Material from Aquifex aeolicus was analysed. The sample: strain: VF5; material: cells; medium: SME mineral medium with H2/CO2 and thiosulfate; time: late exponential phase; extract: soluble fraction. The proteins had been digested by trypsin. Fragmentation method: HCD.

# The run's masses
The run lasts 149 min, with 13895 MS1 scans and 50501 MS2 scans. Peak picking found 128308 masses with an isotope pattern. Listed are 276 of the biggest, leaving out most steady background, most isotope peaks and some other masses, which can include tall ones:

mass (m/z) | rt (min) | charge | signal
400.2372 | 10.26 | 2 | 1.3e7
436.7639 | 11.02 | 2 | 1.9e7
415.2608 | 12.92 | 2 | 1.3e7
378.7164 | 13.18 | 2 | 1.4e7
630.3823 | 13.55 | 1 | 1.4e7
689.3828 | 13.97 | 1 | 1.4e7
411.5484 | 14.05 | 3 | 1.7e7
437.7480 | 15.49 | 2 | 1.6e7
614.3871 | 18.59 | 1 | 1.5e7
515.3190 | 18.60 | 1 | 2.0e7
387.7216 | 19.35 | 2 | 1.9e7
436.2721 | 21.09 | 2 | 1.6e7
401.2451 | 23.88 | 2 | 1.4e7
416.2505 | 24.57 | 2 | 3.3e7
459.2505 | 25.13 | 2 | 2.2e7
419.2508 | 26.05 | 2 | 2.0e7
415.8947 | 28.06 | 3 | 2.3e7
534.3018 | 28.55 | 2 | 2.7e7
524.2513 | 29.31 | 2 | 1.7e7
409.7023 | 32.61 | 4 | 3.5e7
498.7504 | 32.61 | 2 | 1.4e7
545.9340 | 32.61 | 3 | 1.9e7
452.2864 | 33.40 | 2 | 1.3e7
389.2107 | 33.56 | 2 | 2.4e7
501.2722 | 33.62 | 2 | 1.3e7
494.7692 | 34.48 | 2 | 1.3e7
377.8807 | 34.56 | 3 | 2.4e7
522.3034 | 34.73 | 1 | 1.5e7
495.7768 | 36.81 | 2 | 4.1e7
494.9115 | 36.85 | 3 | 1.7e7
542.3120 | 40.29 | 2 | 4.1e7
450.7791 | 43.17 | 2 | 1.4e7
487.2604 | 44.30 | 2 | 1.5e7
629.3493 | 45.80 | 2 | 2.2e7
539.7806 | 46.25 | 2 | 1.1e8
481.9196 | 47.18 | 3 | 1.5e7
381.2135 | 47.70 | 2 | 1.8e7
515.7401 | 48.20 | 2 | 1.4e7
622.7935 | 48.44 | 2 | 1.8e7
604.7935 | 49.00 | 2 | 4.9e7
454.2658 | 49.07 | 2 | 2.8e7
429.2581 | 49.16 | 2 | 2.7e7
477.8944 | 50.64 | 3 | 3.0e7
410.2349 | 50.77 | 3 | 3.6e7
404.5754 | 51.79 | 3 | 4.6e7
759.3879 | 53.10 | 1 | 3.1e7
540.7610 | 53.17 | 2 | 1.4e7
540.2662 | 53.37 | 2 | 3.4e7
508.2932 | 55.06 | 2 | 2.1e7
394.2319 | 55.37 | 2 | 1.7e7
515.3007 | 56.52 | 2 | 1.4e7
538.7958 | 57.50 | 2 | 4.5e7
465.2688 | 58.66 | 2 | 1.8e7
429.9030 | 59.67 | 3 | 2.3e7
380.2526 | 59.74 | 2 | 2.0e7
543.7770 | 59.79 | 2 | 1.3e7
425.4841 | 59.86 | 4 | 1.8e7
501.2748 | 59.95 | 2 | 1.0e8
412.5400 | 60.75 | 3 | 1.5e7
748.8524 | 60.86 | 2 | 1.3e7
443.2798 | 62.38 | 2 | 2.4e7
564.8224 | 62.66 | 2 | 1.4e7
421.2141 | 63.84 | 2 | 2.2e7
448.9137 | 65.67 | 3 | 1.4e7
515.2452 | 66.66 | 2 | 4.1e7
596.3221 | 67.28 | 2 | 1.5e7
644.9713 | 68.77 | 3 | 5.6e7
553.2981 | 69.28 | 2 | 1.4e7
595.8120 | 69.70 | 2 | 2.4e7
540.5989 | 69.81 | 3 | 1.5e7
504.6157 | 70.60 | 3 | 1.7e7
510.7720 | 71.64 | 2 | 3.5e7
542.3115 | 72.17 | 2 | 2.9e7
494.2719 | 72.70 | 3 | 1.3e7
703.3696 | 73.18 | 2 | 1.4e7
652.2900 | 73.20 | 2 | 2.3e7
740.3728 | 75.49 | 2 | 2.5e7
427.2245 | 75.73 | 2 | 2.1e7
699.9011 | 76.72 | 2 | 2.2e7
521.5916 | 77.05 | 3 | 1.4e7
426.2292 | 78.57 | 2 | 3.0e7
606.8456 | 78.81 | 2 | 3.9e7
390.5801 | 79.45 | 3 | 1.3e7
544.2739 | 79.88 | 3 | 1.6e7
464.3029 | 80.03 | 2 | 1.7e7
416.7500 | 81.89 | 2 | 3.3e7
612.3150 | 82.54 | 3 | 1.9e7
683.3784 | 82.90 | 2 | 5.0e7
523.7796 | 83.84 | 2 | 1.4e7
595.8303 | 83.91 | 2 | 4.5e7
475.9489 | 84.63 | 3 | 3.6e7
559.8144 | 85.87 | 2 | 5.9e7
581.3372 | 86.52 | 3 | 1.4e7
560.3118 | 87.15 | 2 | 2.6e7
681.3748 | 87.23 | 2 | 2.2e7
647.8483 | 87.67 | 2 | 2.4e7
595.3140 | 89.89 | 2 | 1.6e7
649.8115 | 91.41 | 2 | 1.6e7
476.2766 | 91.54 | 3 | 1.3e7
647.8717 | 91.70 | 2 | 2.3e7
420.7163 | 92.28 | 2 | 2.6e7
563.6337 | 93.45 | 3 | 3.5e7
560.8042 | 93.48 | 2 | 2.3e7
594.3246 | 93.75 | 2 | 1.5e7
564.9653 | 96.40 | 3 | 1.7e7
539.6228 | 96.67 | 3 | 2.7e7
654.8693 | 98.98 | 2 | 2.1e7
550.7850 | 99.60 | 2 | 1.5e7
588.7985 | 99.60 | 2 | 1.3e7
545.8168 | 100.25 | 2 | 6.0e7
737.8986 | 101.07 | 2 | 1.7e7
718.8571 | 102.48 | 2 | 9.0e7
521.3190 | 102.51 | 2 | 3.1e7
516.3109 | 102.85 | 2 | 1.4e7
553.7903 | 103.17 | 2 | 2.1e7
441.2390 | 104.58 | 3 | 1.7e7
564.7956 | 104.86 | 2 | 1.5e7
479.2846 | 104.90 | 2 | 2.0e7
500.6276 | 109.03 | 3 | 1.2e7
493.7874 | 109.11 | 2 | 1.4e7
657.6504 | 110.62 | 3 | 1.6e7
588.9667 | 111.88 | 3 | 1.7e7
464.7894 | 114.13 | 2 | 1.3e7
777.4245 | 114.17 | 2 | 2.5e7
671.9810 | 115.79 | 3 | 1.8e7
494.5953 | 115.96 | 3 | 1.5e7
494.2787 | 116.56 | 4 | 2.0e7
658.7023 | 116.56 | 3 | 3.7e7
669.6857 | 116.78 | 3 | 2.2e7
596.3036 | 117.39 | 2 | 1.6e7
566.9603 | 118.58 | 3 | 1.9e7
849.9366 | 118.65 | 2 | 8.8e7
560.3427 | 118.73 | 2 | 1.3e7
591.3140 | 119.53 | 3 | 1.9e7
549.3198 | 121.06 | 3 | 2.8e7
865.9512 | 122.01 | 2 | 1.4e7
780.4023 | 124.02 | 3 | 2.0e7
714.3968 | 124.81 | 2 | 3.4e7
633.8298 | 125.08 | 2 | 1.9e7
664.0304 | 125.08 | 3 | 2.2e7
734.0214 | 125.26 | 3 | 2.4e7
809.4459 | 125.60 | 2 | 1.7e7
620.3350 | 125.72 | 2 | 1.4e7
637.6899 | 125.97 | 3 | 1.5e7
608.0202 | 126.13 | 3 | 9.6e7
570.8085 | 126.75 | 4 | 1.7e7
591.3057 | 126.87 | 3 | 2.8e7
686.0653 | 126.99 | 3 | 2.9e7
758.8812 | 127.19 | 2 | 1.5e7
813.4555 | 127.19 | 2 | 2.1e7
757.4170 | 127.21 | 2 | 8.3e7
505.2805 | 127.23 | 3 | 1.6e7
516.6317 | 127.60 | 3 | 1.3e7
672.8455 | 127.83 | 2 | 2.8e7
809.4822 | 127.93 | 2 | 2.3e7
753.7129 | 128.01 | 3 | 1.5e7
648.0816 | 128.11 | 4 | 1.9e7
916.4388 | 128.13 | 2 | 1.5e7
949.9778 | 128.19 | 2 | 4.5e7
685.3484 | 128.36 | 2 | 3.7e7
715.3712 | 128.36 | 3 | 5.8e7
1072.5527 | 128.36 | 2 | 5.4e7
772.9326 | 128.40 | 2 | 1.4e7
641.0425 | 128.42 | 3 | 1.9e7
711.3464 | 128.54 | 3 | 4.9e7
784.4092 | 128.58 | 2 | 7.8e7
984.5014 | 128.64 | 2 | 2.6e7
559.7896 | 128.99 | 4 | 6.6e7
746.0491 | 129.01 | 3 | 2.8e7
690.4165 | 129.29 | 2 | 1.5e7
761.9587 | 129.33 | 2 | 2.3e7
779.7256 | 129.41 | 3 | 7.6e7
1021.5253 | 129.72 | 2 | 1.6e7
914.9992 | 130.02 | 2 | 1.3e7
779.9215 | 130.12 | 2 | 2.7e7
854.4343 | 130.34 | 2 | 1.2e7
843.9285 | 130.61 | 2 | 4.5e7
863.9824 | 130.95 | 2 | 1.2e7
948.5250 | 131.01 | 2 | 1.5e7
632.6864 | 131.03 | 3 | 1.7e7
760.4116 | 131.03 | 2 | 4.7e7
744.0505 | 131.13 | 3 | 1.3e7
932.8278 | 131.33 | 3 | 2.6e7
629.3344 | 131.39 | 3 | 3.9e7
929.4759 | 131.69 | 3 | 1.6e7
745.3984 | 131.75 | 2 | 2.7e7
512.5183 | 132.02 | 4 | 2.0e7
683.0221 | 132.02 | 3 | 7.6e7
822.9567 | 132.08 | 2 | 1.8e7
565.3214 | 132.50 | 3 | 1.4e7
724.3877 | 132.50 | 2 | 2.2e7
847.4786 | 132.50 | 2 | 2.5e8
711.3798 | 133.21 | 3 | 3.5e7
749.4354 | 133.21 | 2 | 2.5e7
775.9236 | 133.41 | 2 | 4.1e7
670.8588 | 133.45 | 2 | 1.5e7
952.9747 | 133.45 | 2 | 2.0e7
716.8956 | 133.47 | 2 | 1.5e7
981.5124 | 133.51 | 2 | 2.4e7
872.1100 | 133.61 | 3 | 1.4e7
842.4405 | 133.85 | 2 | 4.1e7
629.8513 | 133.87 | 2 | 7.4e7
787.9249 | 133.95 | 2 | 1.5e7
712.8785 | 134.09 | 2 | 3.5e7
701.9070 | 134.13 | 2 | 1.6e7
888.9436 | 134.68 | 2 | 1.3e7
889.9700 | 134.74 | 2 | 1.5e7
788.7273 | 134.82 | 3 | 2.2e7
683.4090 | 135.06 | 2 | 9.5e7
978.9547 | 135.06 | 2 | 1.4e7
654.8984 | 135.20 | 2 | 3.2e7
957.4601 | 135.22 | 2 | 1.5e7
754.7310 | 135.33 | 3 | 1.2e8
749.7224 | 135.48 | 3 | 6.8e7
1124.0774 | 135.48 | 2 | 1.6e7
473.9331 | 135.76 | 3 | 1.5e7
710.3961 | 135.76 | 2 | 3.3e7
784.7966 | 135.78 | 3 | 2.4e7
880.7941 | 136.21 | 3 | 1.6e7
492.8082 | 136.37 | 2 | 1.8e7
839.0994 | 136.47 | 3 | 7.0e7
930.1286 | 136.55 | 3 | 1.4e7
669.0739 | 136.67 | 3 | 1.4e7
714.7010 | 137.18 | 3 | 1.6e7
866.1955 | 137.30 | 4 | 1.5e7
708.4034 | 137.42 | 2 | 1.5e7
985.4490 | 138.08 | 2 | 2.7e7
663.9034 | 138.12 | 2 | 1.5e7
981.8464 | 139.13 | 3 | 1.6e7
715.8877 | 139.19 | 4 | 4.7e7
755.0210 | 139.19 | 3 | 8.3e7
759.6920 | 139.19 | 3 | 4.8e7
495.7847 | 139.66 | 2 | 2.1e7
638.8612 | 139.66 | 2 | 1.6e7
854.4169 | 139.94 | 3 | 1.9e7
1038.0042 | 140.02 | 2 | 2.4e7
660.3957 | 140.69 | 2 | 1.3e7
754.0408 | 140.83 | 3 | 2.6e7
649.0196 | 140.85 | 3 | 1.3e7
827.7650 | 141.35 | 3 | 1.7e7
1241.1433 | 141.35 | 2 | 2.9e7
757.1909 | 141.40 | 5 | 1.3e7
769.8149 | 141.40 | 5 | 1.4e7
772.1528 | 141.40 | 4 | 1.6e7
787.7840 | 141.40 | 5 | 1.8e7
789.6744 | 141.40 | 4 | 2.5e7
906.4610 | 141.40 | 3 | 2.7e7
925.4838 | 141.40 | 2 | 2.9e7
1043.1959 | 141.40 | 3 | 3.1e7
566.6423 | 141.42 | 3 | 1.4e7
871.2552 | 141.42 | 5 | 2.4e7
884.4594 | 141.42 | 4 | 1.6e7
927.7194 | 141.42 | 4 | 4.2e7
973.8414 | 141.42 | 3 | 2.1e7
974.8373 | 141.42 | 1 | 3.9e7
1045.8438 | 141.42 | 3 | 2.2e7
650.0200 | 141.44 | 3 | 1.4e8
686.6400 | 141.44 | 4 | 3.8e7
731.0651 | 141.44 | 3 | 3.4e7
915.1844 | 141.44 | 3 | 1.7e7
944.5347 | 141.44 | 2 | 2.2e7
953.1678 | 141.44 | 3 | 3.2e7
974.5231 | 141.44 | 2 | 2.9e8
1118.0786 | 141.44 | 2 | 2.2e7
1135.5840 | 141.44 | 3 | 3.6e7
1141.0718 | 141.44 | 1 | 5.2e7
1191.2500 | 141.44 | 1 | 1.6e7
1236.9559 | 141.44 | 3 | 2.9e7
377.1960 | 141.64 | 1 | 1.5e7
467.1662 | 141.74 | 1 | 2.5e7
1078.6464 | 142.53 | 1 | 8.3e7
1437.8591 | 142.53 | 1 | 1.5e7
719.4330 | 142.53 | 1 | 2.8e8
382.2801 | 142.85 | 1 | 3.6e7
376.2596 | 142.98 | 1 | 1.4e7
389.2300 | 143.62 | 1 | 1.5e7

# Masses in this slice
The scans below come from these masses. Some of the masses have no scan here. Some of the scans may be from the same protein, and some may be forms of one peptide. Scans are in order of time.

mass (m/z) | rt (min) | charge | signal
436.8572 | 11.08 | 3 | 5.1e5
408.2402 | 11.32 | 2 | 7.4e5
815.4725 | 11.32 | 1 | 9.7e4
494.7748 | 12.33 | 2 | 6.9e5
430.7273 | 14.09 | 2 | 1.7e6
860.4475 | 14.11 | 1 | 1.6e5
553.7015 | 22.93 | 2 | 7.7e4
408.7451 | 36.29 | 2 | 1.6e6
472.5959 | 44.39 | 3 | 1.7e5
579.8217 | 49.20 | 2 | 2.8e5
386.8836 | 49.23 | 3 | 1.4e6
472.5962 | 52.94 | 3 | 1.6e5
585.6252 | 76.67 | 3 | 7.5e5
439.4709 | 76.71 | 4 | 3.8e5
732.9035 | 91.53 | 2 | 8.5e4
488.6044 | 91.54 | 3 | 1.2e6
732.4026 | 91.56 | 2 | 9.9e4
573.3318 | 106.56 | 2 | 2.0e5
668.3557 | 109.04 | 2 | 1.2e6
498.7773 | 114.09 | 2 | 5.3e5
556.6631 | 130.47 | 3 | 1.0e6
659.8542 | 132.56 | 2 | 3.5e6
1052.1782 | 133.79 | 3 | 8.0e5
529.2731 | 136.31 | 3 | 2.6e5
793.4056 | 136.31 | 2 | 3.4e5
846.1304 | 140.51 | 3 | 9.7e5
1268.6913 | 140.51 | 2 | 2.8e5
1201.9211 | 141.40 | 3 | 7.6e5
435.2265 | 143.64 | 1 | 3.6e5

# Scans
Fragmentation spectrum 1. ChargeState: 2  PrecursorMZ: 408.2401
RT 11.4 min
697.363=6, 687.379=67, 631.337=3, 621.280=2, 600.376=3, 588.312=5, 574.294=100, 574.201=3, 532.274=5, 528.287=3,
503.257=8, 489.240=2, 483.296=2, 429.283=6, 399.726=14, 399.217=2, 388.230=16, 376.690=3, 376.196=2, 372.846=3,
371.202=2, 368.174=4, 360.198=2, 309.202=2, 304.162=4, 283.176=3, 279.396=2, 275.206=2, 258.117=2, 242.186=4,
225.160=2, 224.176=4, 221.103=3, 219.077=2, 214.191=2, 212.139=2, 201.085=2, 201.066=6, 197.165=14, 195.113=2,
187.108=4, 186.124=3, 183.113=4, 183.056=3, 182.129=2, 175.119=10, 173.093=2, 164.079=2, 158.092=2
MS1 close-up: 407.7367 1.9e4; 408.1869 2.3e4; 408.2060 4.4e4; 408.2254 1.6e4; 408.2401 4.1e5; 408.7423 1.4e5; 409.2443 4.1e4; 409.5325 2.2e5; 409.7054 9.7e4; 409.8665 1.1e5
ID: KIADNVR (prob. 0.99)
Interpreted peaks: 158.092 [y1-17]; 175.119 [y1]; 214.191 [a2]; 224.176 [b2-18]; 225.160 [b2-17]; 242.186 [b2]; 371.202 [y3-17]; 388.230 [y3]; 399.726 [prec-17^2]; 503.257 [y4]; 574.294 [y5]; 687.379 [y6]

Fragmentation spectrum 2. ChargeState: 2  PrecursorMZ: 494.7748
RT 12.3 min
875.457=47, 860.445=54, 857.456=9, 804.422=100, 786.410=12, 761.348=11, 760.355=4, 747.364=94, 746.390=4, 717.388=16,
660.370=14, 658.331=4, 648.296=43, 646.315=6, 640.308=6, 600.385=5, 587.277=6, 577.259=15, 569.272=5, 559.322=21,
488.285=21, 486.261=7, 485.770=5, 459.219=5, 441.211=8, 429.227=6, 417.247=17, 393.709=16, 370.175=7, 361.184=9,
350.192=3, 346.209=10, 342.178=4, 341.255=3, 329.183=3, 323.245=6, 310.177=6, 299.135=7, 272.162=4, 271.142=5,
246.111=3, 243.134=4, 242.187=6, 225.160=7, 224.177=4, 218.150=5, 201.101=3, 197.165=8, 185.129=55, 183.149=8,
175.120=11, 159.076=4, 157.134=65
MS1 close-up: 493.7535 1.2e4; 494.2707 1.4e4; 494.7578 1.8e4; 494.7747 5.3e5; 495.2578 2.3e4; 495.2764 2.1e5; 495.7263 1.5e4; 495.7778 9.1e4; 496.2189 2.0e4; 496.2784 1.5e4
ID: KLVASEGER (prob. 0.99)
Interpreted peaks: 175.120 [y1]; 224.177 [b2-18]; 225.160 [b2-17]; 242.187 [b2]; 323.245 [b3-18]; 341.255 [b3]; 361.184 [y3]; 485.770 [prec-18^2]; 486.261 [prec-17^2]; 577.259 [y5]; 648.296 [y6]; 747.364 [y7]; 860.445 [y8]

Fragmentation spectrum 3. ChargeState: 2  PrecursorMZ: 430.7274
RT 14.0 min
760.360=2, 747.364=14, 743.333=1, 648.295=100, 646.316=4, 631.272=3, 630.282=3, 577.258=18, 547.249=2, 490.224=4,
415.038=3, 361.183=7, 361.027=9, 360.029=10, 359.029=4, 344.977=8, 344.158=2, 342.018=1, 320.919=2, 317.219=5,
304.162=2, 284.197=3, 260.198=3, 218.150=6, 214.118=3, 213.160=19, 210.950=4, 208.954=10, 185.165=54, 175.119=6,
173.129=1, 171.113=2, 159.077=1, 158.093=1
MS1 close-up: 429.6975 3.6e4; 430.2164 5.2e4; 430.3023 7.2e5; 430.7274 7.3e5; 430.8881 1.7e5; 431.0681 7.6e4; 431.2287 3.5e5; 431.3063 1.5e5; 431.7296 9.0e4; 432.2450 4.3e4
Against scan 2, this peptide measures about 128.09 Da lighter. The peaks in common include scan 2's y1, y3, y5, y6 and y7. Shifted by that mass: scan 2's b3 to 213.160 (b2 here).
ID: LVASEGER (prob. 0.99)
Interpreted peaks: 158.093 [y1-17]; 159.077 [AS internal]; 171.113 [VA internal]; 175.119 [y1]; 185.165 [a2]; 213.160 [b2]; 284.197 [b3]; 304.162 [y2]; 344.158 [y3-17]; 361.183 [y3]; 490.224 [y4]; 577.258 [y5]; 630.282 [y6-18]; 631.272 [y6-17]; 648.295 [y6]; 747.364 [y7]

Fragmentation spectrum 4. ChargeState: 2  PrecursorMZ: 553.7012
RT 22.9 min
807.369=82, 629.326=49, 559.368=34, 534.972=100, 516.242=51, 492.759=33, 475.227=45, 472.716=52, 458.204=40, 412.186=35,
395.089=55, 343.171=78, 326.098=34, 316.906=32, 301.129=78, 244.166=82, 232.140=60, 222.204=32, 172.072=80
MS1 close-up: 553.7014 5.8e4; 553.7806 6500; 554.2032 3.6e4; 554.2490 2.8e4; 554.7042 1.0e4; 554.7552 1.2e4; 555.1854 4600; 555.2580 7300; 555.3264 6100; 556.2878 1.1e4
ID: no reliable match

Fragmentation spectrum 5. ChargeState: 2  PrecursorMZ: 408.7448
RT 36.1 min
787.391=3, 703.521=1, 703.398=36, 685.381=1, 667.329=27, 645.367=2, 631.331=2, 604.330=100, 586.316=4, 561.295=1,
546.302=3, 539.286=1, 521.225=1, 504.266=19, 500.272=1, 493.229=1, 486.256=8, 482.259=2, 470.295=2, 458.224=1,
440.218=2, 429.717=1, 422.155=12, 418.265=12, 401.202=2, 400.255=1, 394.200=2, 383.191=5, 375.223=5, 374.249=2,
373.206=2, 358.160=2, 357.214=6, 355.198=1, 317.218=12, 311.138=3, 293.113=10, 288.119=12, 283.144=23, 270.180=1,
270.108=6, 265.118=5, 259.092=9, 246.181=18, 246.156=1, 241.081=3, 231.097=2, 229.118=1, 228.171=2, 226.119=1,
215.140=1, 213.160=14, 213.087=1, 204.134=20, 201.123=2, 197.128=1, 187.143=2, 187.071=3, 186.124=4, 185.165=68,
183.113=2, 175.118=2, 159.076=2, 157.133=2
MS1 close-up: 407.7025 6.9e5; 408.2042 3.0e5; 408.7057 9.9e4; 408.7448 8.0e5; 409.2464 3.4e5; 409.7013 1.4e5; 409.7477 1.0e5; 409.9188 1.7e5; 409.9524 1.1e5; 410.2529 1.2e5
ID: IVGETLGK (prob. 0.99)
Interpreted peaks: 159.076 [GE-28 internal]; 185.165 [a2]; 186.124 [y2-18]; 187.071 [GE internal]; 187.143 [TL-28 internal]; 197.128 [TL-18 internal]; 201.123 [y4-17^2]; 204.134 [y2]; 213.087 [ET-18 internal]; 213.160 [b2]; 215.140 [TL internal]; 231.097 [ET internal]; 270.108 [GET-18 internal]; 270.180 [b3]; 288.119 [GET internal]; 317.218 [y3]; 400.255 [y4-18]; 401.202 [GETL internal]; 418.265 [y4]; 482.259 [b5-18]; 500.272 [b5]; 586.316 [y6-18]; 604.330 [y6]; 685.381 [y7-18]; 703.398 [y7]

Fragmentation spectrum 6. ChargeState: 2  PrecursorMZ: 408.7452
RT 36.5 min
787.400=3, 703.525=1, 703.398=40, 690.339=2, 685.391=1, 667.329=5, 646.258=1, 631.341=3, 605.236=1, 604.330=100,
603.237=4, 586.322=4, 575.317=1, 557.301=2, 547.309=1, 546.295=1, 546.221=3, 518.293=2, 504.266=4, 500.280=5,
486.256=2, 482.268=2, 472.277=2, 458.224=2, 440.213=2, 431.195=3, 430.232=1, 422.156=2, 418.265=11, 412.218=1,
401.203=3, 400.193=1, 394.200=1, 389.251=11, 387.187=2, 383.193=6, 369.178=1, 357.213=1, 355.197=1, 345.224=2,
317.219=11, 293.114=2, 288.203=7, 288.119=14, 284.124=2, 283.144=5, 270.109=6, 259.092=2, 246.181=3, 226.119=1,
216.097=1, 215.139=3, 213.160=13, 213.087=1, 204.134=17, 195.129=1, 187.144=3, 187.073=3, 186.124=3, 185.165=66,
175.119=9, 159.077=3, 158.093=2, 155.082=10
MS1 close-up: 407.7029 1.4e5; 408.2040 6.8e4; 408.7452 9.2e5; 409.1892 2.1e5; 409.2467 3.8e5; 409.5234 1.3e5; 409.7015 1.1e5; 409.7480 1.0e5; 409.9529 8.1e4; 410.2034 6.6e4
The same precursor as scan 5 and at about the same time. The peaks in common include that scan's b2, y2, y3, y4, y6 and y7.
ID: IVGETLGK (prob. 0.99)
Interpreted peaks: 159.077 [GE-28 internal]; 185.165 [a2]; 186.124 [y2-18]; 187.073 [GE internal]; 187.144 [TL-28 internal]; 204.134 [y2]; 213.160 [b2]; 215.139 [TL internal]; 270.109 [GET-18 internal]; 288.119 [GET internal]; 317.219 [y3]; 387.187 [VGET internal]; 401.203 [GETL internal]; 418.265 [y4]; 547.309 [y5]; 586.322 [y6-18]; 604.330 [y6]; 685.391 [y7-18]; 703.398 [y7]

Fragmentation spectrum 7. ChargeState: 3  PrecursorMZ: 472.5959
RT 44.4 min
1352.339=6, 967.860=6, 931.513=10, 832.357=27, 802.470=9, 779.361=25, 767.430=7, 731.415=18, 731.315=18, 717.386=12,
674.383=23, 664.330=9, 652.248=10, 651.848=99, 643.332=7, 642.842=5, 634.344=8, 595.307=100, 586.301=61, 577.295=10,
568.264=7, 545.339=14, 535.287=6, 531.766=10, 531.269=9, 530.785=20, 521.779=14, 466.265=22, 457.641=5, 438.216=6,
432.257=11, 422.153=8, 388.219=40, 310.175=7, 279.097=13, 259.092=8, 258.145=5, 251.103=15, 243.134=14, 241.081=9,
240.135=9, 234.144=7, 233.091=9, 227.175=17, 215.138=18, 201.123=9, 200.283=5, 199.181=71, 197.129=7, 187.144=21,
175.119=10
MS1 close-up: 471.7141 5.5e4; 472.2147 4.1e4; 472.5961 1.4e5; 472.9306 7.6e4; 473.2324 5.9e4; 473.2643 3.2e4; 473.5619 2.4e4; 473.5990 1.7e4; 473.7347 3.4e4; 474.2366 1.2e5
ID: LLEEEKELREK (prob. 0.99)
Interpreted peaks: 199.181 [a2]; 215.138 [LE-28 internal]; 227.175 [b2]; 241.081 [EE-18 internal]; 243.134 [LE internal]; 258.145 [y2-18]; 259.092 [EE internal]; 432.257 [y3]; 466.265 [y7^2]; 521.779 [y8-18^2]; 530.785 [y8^2]; 545.339 [y4]; 586.301 [y9-18^2]; 595.307 [y9^2]; 642.842 [y10-18^2]; 643.332 [y10-17^2]; 651.848 [y10^2]; 674.383 [y5]; 802.470 [y6]; 931.513 [y7]
Another precursor seems to contribute: YDEFPGSK (2+, m/z 471.71): 234.144 [y2]; 279.097 [b2]; 388.219 [y4]; 535.287 [y5]; 664.330 [y6]; 779.361 [y7]

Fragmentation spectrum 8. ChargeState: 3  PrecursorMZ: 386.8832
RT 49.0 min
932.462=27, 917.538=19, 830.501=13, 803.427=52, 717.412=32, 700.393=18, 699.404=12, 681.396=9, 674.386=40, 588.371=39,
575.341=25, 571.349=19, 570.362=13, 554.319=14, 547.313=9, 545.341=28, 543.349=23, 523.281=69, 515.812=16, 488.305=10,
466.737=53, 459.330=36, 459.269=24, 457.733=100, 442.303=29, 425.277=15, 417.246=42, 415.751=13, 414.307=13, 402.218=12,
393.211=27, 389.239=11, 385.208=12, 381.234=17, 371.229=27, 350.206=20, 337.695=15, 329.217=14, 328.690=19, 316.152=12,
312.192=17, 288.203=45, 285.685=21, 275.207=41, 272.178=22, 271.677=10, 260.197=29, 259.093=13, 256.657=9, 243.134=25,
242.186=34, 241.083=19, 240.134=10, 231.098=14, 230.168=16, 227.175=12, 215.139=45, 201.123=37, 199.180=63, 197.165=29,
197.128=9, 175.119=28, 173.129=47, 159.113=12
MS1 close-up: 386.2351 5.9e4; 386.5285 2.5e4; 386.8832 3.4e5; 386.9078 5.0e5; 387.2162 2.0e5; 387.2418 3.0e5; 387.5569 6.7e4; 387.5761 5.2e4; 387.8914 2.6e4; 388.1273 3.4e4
Compared with scan 7, this peptide measures about 257.14 Da lighter. The peaks in common include that scan's b2. Shifted by that mass: scan 7's y3 to 175.119 (y1 here), y4 to 288.203 (y2 here), y5 to 417.246 (y3 here), y6 to 545.341 (y4 here), y7 to 674.386 (y5 here).
ID: LLEEEKELR (prob. 0.99)
Interpreted peaks: 175.119 [y1]; 199.180 [a2]; 227.175 [b2]; 288.203 [y2]; 328.690 [y5-18^2]; 337.695 [y5^2]; 371.229 [KEL internal]; 393.211 [y6-18^2]; 402.218 [y6^2]; 417.246 [y3]; 457.733 [y7-18^2]; 466.737 [y7^2]; 523.281 [y8^2]; 545.341 [y4]; 674.386 [y5]; 803.427 [y6]; 932.462 [y7]

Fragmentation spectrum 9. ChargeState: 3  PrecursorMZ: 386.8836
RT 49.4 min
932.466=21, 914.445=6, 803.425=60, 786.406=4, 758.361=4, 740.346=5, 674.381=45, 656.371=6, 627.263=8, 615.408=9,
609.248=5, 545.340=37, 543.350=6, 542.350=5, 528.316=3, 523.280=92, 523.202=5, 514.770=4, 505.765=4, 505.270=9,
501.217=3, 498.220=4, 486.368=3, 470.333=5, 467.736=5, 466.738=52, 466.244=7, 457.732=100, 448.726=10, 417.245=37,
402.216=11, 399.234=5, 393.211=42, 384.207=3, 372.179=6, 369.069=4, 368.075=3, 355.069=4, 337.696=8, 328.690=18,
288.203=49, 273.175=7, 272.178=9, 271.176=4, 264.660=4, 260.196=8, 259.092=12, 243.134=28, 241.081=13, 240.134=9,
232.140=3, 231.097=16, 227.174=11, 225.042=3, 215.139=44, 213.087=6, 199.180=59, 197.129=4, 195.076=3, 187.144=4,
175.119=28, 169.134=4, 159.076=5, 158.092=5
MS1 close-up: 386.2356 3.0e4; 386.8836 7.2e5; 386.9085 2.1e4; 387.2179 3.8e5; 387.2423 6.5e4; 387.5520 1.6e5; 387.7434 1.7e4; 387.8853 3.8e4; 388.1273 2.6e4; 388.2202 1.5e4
Same precursor as scan 8 and at about the same time. Recurring here: scan 8's y4, y5, y5^2, y6, y6^2, y7, y7^2 and y8^2.
ID: LLEEEKELR (prob. 0.99)
Interpreted peaks: 158.092 [y1-17]; 175.119 [y1]; 199.180 [a2]; 215.139 [LE-28 internal]; 227.174 [b2]; 231.097 [EE-28 internal]; 241.081 [EE-18 internal]; 243.134 [LE internal]; 259.092 [EE internal]; 264.660 [y4-17^2]; 271.176 [y2-17]; 273.175 [y4^2]; 288.203 [y2]; 328.690 [y5-18^2]; 337.696 [y5^2]; 372.179 [LEE internal]; 393.211 [y6-18^2]; 399.234 [y3-18]; 402.216 [y6^2]; 417.245 [y3]; 457.732 [y7-18^2]; 466.738 [y7^2]; 501.217 [LEEE internal]; 514.770 [y8-17^2]; 523.280 [y8^2]; 528.316 [y4-17]; 545.340 [y4]; 656.371 [y5-18]; 674.381 [y5]; 786.406 [y6-17]; 803.425 [y6]; 932.466 [y7]

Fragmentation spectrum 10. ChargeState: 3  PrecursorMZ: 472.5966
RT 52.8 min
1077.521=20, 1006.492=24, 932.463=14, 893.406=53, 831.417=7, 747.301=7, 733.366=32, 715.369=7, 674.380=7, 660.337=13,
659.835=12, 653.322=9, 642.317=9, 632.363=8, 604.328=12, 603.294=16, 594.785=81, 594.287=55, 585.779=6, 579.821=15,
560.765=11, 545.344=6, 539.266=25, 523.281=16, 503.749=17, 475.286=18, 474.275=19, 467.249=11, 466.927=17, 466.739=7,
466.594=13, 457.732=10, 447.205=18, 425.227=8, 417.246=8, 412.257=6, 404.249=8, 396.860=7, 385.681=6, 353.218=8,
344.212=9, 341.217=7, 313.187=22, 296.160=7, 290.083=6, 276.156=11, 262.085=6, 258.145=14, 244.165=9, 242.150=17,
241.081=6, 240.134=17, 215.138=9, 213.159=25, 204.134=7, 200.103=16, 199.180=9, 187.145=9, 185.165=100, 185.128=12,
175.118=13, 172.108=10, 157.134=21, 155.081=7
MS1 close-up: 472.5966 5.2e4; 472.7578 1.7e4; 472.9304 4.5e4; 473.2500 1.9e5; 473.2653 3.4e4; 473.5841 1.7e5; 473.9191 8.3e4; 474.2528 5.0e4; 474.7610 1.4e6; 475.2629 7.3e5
Compared with scan 9, the neutral mass is about 257.14 Da heavier. The peaks in common include that scan's y1, y3, y4, y5, y7, y7^2 and y8^2.
ID: EKLLEEEKELR (prob. 0.99)
Interpreted peaks: 175.118 [y1]; 240.134 [b2-18]; 258.145 [b2]; 353.218 [b3-18]; 417.246 [y3]; 457.732 [y7-18^2]; 466.594 [prec-18^3]; 466.739 [y7^2]; 466.927 [prec-18^3 13C]; 523.281 [y8^2]; 545.344 [y4]; 579.821 [y9^2]; 674.380 [y5]; 932.463 [y7]

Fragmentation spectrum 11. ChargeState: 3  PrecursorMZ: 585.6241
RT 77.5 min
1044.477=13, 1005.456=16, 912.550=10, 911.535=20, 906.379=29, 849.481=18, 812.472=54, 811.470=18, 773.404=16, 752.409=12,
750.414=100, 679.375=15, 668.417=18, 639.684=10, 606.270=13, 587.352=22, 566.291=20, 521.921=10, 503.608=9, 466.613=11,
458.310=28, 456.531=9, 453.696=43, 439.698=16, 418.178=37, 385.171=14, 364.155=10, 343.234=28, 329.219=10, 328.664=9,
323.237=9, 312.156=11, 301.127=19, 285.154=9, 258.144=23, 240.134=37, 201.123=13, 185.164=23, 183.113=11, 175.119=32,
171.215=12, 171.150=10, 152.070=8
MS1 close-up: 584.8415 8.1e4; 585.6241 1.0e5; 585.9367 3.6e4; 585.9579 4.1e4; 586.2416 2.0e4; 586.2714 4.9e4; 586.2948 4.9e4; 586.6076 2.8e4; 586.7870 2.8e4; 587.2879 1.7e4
ID: YHPHGDQAVYEALVR (prob. 0.99)
Interpreted peaks: 175.119 [y1]; 301.127 [b2]; 418.178 [b7^2]; 453.696 [b8^2]; 458.310 [y4]; 587.352 [y5]; 750.414 [y6]; 849.481 [y7]; 906.379 [b8]; 1005.456 [b9]

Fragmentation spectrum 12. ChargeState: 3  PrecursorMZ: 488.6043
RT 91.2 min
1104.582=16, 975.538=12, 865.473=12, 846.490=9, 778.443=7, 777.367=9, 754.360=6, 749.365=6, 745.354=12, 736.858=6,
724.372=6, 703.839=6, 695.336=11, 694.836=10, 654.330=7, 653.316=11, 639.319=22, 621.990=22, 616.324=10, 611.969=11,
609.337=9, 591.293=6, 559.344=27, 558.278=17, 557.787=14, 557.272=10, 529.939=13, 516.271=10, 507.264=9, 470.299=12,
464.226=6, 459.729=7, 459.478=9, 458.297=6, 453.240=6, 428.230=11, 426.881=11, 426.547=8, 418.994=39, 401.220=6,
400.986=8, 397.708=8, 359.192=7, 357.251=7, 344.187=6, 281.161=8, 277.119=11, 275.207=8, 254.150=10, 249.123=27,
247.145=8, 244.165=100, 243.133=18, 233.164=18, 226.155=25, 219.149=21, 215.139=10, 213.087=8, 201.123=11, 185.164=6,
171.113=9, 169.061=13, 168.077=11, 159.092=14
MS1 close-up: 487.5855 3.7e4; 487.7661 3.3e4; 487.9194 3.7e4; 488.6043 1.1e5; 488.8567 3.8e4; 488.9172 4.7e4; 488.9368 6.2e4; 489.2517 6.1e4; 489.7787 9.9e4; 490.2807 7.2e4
ID: VFIEETEELVKK (prob. 0.90)
Interpreted peaks: 219.149 [a2]; 247.145 [b2]; 275.207 [y2]; 357.251 [y3-17]; 609.337 [y10^2]; 846.490 [y7]; 975.538 [y8]; 1104.582 [y9]

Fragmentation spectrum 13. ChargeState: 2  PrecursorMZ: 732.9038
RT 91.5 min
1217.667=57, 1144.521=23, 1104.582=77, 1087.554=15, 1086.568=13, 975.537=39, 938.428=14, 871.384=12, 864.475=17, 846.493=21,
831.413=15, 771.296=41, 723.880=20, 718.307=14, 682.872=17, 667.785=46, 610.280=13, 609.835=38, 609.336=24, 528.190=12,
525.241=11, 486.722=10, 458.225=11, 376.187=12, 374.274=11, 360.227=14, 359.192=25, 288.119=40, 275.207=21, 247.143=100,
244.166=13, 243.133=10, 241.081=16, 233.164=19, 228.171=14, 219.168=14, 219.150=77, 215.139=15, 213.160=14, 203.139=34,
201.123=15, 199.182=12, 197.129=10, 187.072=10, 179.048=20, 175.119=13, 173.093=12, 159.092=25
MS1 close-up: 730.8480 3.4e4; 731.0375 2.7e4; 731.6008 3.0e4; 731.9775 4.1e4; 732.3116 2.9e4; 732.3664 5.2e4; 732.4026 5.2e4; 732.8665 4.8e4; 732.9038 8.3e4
ID: VFIEETEELVKK isolated at M+1 (prob. 0.99)
Interpreted peaks: 213.160 [LV internal]; 215.139 [IE-28 internal]; 219.150 [a2]; 228.171 [VK internal]; 243.133 [IE internal]; 247.143 [b2]; 275.207 [y2]; 360.227 [b3]; 374.274 [y3]; 609.336 [y10^2]; 609.835 [y10^2 13C]; 682.872 [y11^2]; 723.880 [prec-17^2]; 846.493 [y7]; 975.537 [y8]; 1086.568 [y9-18]; 1087.554 [y9-17]; 1104.582 [y9]; 1217.667 [y10]

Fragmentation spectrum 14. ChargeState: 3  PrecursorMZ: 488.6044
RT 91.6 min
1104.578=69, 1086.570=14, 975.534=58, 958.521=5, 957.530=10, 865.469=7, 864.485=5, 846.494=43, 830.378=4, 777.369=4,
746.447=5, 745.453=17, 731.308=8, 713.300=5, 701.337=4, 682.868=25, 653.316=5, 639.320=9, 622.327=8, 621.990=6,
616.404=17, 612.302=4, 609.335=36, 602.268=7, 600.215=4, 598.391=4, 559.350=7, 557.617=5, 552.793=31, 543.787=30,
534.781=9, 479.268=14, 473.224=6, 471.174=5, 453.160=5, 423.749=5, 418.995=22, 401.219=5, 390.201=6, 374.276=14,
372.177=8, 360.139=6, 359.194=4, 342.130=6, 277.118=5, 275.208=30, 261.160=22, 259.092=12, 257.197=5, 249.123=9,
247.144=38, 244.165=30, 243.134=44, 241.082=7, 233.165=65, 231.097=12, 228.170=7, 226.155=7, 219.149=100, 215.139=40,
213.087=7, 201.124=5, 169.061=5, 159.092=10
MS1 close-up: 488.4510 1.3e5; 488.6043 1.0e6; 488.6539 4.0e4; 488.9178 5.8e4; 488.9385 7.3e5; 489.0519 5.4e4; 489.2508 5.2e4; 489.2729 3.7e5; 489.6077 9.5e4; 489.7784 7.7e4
Same precursor as scan 12 and at about the same time. Recurring here: that scan's b2, y2, y7, y8, y9 and y10^2.
ID: VFIEETEELVKK (prob. 0.99)
Interpreted peaks: 213.087 [ET-18 internal]; 215.139 [IE-28 internal]; 219.149 [a2]; 228.170 [VK internal]; 231.097 [ET internal]; 233.165 [FI-28 internal]; 241.082 [EE-18 internal]; 243.134 [IE internal]; 247.144 [b2]; 257.197 [y2-18]; 259.092 [EE internal]; 261.160 [FI internal]; 275.208 [y2]; 342.130 [EET-18 internal]; 360.139 [EET internal]; 372.177 [IEE internal]; 374.276 [y3]; 390.201 [FIE internal]; 423.749 [y7^2]; 473.224 [IEET internal]; 479.268 [y8-18^2]; 543.787 [y9-18^2]; 552.793 [y9^2]; 598.391 [y5-18]; 609.335 [y10^2]; 616.404 [y5]; 682.868 [y11^2]; 846.494 [y7]; 957.530 [y8-18]; 975.534 [y8]; 1086.570 [y9-18]; 1104.578 [y9]

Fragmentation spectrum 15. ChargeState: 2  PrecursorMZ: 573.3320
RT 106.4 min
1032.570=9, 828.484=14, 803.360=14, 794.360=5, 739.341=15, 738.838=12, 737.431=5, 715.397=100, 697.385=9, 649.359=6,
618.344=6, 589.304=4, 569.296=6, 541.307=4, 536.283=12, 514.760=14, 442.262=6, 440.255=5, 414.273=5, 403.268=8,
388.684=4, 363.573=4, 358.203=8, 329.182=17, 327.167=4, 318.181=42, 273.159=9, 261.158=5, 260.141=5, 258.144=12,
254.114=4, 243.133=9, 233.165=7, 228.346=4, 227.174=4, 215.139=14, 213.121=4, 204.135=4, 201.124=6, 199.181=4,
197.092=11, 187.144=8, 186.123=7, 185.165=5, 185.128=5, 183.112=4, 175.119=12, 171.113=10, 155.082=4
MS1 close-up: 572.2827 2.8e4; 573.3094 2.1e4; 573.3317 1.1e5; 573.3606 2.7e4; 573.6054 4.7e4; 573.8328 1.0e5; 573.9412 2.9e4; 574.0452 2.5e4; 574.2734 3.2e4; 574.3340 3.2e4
ID: LGFLPGTIAEK (prob. 0.99)
Interpreted peaks: 155.082 [PG internal]; 171.113 [b2]; 185.128 [IA internal]; 187.144 [TI-28 internal]; 215.139 [TI internal]; 233.165 [FL-28 internal]; 258.144 [y2-18]; 261.158 [FL internal]; 318.181 [b3]; 329.182 [y3-18]; 358.203 [y7^2]; 442.262 [y4-18]; 569.296 [PGTIAE internal]; 618.344 [y6]; 697.385 [y7-18]; 715.397 [y7]; 828.484 [y8]; 1032.570 [y10]

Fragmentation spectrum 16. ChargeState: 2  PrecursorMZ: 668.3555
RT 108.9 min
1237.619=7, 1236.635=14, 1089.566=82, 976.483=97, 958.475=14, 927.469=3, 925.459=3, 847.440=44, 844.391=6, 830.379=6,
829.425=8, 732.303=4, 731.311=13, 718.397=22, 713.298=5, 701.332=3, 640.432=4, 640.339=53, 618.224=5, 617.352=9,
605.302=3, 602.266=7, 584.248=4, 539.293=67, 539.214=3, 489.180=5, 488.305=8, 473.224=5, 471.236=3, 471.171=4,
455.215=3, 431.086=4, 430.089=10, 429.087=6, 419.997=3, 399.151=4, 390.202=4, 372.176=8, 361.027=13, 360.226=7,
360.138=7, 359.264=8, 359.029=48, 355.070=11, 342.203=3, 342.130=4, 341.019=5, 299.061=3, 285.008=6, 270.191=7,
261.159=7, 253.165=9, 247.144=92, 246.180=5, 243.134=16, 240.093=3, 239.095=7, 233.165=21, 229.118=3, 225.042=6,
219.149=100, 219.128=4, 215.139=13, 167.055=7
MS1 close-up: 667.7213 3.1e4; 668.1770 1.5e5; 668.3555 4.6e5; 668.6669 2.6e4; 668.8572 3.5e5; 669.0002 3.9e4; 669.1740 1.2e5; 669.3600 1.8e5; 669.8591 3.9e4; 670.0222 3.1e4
Compared with scan 12, this peptide measures about 128.09 Da lighter. Shared peaks include scan 12's b2. Moved by the same mass: scan 12's y7 to 718.397 (y6 here), y8 to 847.440 (y7 here), y9 to 976.483 (y8 here).
ID: VFIEETEELVK (prob. 0.99)
Interpreted peaks: 215.139 [IE-28 internal]; 219.149 [a2]; 233.165 [FI-28 internal]; 243.134 [IE internal]; 246.180 [y2]; 247.144 [b2]; 261.159 [FI internal]; 342.130 [EET-18 internal]; 342.203 [ELV internal]; 359.264 [y3]; 360.138 [EET internal]; 360.226 [b3]; 372.176 [IEE internal]; 390.202 [FIE internal]; 473.224 [IEET internal]; 488.305 [y4]; 489.180 [EETE internal]; 617.352 [y5]; 718.397 [y6]; 829.425 [y7-18]; 847.440 [y7]; 958.475 [y8-18]; 976.483 [y8]; 1089.566 [y9]; 1236.635 [y10]

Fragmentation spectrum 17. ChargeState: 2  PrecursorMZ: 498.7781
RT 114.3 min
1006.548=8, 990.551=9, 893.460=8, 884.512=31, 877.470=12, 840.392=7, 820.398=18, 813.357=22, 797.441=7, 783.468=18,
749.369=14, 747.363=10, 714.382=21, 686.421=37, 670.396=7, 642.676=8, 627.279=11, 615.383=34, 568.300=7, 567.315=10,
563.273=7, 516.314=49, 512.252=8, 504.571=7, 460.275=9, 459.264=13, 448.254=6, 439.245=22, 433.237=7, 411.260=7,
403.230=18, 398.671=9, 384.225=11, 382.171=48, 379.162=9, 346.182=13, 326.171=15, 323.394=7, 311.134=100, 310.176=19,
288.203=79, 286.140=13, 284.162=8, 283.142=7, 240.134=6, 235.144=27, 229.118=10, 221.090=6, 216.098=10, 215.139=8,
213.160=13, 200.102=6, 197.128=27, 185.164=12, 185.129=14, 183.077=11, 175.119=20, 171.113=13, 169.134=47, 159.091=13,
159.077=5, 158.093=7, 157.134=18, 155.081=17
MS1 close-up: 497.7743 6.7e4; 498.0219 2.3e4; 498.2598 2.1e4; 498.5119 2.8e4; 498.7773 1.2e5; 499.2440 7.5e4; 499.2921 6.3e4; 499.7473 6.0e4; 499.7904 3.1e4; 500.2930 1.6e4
ID: [Gln->pyro-Glu]-QAQAVLDLR (prob. 0.99)
Interpreted peaks: 155.081 [a2]; 158.093 [y1-17]; 171.113 [AV internal]; 175.119 [y1]; 183.077 [b2]; 185.164 [VL-28 internal]; 200.102 [AQ internal]; 213.160 [VL internal]; 229.118 [LD internal]; 283.142 [a3]; 288.203 [y2]; 311.134 [b3]; 382.171 [b4]; 403.230 [y3]; 516.314 [y4]; 615.383 [y5]; 686.421 [y6]

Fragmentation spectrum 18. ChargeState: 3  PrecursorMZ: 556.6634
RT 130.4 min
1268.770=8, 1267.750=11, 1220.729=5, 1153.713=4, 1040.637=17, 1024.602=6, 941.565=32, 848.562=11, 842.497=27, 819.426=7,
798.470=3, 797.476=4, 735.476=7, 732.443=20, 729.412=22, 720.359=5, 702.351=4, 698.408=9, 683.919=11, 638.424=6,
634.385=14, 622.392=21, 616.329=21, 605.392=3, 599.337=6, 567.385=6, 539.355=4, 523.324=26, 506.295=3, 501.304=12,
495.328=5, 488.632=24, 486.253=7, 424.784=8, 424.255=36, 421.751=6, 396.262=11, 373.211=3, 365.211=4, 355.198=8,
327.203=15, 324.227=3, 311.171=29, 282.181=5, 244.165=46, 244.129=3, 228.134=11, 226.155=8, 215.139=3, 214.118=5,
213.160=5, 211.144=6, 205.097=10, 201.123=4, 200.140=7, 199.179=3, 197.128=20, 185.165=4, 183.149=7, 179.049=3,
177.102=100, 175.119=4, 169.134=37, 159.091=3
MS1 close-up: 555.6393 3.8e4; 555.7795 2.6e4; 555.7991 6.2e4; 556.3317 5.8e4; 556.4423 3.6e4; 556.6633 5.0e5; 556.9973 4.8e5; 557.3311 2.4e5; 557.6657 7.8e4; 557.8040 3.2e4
ID: GFPVNLVVLIDKEPK (prob. 0.99)
Interpreted peaks: 169.134 [PV-28 internal]; 177.102 [a2]; 185.165 [LV-28 internal]; 197.128 [PV internal]; 200.140 [NL-28 internal]; 205.097 [b2]; 213.160 [LV internal]; 214.118 [VN internal]; 226.155 [y2-18]; 228.134 [NL internal]; 244.129 [DK internal]; 244.165 [y2]; 311.171 [PVN internal]; 327.203 [VNL internal]; 355.198 [y3-18]; 365.211 [y6^2]; 373.211 [y3]; 421.751 [y7^2]; 424.255 [PVNL internal]; 486.253 [IDKE internal]; 488.632 [y13^3]; 501.304 [y4]; 523.324 [PVNLV internal]; 616.329 [y5]; 622.392 [PVNLVV internal]; 634.385 [y11^2]; 683.919 [y12^2]; 729.412 [y6]; 732.443 [y13^2]; 797.476 [y14-17^2]; 842.497 [y7]; 941.565 [y8]; 1040.637 [y9]; 1153.713 [y10]; 1267.750 [y11]
Another precursor seems to contribute: KFEDISVPLAPLLPK (3+, m/z 556.33): 567.385 [y5]; 638.424 [y6]; 720.359 [b6]; 819.426 [b7]; 848.562 [y8]

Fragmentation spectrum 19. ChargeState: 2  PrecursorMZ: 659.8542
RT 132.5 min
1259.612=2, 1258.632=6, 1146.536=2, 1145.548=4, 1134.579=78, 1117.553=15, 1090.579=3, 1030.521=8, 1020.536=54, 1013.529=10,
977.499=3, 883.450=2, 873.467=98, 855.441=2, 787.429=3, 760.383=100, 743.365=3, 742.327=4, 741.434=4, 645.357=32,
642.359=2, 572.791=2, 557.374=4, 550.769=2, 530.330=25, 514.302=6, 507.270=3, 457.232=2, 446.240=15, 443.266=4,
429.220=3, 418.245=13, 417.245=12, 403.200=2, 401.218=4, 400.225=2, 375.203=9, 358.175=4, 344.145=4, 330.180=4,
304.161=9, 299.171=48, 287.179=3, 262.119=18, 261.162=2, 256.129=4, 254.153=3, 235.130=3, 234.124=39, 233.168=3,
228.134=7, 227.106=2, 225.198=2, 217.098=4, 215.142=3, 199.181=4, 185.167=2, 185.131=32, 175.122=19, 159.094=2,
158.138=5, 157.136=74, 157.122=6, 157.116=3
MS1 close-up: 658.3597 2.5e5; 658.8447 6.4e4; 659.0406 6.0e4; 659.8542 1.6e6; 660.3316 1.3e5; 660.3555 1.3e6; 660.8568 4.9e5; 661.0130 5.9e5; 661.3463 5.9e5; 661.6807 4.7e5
ID: AINFIDDIIER (prob. 0.99)
Interpreted peaks: 157.136 [a2]; 158.138 [a2 13C]; 175.122 [y1]; 228.134 [IN internal]; 234.124 [NF-28 internal]; 235.130 [NF-28 internal 13C]; 261.162 [FI internal]; 262.119 [NF internal]; 299.171 [b3]; 304.161 [y2]; 344.145 [IDD internal]; 375.203 [INF internal]; 417.245 [y3]; 418.245 [a4]; 446.240 [b4]; 457.232 [IDDI internal]; 530.330 [y4]; 645.357 [y5]; 760.383 [y6]; 873.467 [y7]; 1020.536 [y8]; 1117.553 [y9-17]; 1134.579 [y9]

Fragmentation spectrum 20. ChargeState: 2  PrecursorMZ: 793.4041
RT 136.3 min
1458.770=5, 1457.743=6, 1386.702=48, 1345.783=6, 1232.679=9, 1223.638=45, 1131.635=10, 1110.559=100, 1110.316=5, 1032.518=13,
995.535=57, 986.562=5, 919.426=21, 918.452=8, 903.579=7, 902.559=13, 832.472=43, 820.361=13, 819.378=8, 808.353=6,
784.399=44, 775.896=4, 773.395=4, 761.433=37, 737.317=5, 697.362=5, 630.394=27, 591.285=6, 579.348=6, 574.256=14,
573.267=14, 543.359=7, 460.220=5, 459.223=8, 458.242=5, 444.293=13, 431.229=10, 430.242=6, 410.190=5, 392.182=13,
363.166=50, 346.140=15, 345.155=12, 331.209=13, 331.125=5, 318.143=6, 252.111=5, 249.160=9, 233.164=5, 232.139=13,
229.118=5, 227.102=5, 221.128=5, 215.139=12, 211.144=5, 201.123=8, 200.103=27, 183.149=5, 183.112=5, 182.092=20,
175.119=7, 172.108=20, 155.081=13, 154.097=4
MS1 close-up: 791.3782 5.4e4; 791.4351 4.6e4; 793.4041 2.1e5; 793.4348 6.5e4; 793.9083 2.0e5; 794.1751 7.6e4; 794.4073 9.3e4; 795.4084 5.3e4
ID: QAYIDYAMSVIVGR (prob. 0.99)
Interpreted peaks: 172.108 [a2]; 175.119 [y1]; 182.092 [b2-18]; 200.103 [b2]; 201.123 [ID-28 internal]; 229.118 [ID internal]; 232.139 [y2]; 331.209 [y3]; 345.155 [b3-18]; 346.140 [b3-17]; 363.166 [b3]; 392.182 [YID internal]; 431.229 [MSVI internal]; 444.293 [y4]; 458.242 [b4-18]; 459.223 [b4-17]; 543.359 [y5]; 573.267 [b5-18]; 574.256 [b5-17]; 630.394 [y6]; 737.317 [b6-17]; 761.433 [y7]; 784.399 [prec-18^2]; 808.353 [b7-17]; 832.472 [y8]; 995.535 [y9]; 1110.559 [y10]; 1223.638 [y11]; 1386.702 [y12]; 1457.743 [y13]

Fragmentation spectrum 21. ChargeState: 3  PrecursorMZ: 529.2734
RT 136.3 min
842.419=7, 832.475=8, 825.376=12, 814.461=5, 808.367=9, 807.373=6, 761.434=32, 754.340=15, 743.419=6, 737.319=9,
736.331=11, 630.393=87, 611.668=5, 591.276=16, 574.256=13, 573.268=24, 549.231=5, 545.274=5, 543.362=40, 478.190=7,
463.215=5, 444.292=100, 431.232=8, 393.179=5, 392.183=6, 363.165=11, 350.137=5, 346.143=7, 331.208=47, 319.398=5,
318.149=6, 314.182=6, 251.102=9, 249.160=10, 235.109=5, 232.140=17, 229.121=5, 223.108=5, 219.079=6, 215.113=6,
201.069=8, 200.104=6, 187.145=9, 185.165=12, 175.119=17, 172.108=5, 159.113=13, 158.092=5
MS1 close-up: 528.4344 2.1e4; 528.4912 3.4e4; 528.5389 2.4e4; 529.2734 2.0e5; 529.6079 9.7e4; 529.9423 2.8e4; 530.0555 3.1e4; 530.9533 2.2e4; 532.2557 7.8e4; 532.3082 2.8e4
The same neutral mass as scan 20, in a different charge state and at about the same time. Recurring here: scan 20's y1, y2, y3, y4, y5, y6, y7 and y8.
ID: QAYIDYAMSVIVGR (prob. 0.99)
Interpreted peaks: 158.092 [y1-17]; 172.108 [a2]; 175.119 [y1]; 200.104 [b2]; 201.069 [MS-18 internal]; 215.113 [y2-17]; 219.079 [MS internal]; 232.140 [y2]; 235.109 [AY internal]; 314.182 [y3-17]; 318.149 [MSV internal]; 331.208 [y3]; 346.143 [b3-17]; 350.137 [DYA internal]; 363.165 [b3]; 392.183 [YID internal]; 431.232 [MSVI internal]; 444.292 [y4]; 463.215 [AYID internal]; 543.362 [y5]; 573.268 [b5-18]; 574.256 [b5-17]; 591.276 [b5]; 630.393 [y6]; 736.331 [b6-18]; 737.319 [b6-17]; 743.419 [y7-18]; 754.340 [b6]; 761.434 [y7]; 807.373 [b7-18]; 814.461 [y8-18]; 825.376 [b7]; 832.475 [y8]

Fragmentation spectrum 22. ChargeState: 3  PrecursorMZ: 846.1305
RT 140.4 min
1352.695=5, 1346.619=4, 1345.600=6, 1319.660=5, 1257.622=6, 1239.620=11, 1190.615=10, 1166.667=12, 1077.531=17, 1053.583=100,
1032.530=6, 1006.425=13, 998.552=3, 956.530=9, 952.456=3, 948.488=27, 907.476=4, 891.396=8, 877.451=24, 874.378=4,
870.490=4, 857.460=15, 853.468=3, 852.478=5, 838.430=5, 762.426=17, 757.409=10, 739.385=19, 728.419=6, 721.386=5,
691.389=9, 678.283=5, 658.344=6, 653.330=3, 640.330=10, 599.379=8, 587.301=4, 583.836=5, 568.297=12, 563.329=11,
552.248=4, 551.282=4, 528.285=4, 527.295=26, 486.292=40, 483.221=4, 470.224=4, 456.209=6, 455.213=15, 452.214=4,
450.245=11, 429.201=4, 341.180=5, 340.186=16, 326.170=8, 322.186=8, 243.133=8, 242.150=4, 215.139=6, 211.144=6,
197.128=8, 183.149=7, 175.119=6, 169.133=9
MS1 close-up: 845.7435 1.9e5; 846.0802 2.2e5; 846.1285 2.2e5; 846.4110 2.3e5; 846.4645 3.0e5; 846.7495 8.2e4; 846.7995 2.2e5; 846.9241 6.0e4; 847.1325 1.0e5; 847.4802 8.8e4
ID: EGSITVAVLQDGSIIPVEELPLEK (prob. 0.99)
Interpreted peaks: 169.133 [PV-28 internal]; 183.149 [IP-28 internal]; 197.128 [PV internal]; 211.144 [IP internal]; 215.139 [IT internal]; 242.150 [LQ internal]; 243.133 [EL internal]; 326.170 [PVE internal]; 340.186 [ELP internal]; 455.213 [PVEE internal]; 470.224 [b5-18]; 486.292 [y4]; 527.295 [y9^2]; 568.297 [PVEEL internal]; 583.836 [y10^2]; 587.301 [b6]; 599.379 [y5]; 640.330 [b7-18]; 658.344 [b7]; 728.419 [y6]; 757.409 [b8]; 852.478 [b9-18]; 857.460 [y7]; 870.490 [b9]; 956.530 [y8]; 998.552 [b10]; 1053.583 [y9]; 1166.667 [y10]; 1239.620 [b13-18]; 1257.622 [b13]; 1352.695 [b14-18]

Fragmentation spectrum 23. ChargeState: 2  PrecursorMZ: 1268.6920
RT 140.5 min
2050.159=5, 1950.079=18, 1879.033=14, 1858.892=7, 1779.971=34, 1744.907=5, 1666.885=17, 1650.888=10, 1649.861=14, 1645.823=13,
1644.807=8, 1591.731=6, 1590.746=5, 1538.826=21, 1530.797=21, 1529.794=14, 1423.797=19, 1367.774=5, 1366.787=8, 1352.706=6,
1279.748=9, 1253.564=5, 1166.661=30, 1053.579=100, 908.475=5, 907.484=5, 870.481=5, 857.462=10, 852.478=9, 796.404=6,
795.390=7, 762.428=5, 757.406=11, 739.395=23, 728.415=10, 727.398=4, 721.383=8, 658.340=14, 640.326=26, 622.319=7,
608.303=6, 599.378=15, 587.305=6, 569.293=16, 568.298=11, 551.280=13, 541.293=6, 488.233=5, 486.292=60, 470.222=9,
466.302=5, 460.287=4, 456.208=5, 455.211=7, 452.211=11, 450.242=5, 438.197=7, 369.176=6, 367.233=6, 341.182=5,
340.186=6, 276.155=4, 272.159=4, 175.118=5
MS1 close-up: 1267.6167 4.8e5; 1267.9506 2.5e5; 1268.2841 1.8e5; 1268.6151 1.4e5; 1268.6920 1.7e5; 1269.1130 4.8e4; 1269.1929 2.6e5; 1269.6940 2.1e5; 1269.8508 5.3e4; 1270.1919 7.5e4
The same neutral mass as scan 22, at another charge and at about the same time. Recurring here: that scan's b8, b9, y4, y5, y6, y7, y9 and y10.
ID: EGSITVAVLQDGSIIPVEELPLEK (prob. 0.99)
Interpreted peaks: 272.159 [TVA internal]; 276.155 [y2]; 340.186 [ELP internal]; 369.176 [b4-18]; 455.211 [PVEE internal]; 470.222 [b5-18]; 486.292 [y4]; 488.233 [b5]; 568.298 [PVEEL internal]; 569.293 [b6-18]; 587.305 [b6]; 599.378 [y5]; 640.326 [b7-18]; 658.340 [b7]; 728.415 [y6]; 739.395 [b8-18]; 757.406 [b8]; 852.478 [b9-18]; 857.462 [y7]; 870.481 [b9]; 1053.579 [y9]; 1166.661 [y10]; 1279.748 [y11]; 1352.706 [b14-18]; 1366.787 [y12]; 1423.797 [y13]; 1538.826 [y14]; 1649.861 [y15-17]; 1666.885 [y15]; 1779.971 [y16]; 1879.033 [y17]; 1950.079 [y18]

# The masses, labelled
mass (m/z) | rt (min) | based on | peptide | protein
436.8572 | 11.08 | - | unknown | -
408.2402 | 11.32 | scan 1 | KIADNVR | gyrA
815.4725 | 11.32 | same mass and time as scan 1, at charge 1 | KIADNVR | gyrA
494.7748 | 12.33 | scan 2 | KLVASEGER | gyrA
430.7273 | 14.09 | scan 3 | LVASEGER | gyrA
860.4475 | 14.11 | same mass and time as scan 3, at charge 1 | LVASEGER | gyrA
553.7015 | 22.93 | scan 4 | unknown | -
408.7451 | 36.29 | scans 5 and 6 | IVGETLGK | gyrA
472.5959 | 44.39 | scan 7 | LLEEEKELREK | gyrA
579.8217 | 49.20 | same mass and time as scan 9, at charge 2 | LLEEEKELR | gyrA
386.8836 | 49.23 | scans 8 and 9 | LLEEEKELR | gyrA
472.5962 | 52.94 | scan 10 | EKLLEEEKELR | gyrA
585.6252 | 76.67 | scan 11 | YHPHGDQAVYEALVR | gyrA
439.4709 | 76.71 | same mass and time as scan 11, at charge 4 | YHPHGDQAVYEALVR | gyrA
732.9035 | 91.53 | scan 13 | VFIEETEELVKK isolated at M+1 | gyrA
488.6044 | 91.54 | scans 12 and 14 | VFIEETEELVKK | gyrA
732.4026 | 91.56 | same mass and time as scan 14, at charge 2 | VFIEETEELVKK | gyrA
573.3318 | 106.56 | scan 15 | LGFLPGTIAEK | phoH
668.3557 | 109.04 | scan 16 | VFIEETEELVK | gyrA
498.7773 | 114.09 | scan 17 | [Gln->pyro-Glu]-QAQAVLDLR | gyrA
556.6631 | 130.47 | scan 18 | GFPVNLVVLIDKEPK | gyrA
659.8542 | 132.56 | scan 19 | AINFIDDIIER | gyrA
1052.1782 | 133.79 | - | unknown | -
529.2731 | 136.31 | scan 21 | QAYIDYAMSVIVGR | gyrA
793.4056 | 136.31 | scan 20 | QAYIDYAMSVIVGR | gyrA
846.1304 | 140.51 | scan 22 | EGSITVAVLQDGSIIPVEELPLEK | gyrA
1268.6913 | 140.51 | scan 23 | EGSITVAVLQDGSIIPVEELPLEK | gyrA
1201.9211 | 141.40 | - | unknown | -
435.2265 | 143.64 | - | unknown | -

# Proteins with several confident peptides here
- Scans 1, 2, 3, 5, 6, 7, 8, 9, 10, 11, 12, 13, 14, 16, 17, 18, 19, 20, 21, 22 and 23: 15 peptides of Type 2 topoisomerase subunit A (gyrA, O67108). These scans cover residues 18-31, 68-90, 274-280, 327-341, 384-394, 418-426, 436-448, 454-462, 465-476 and 493-516 of its 769 residues.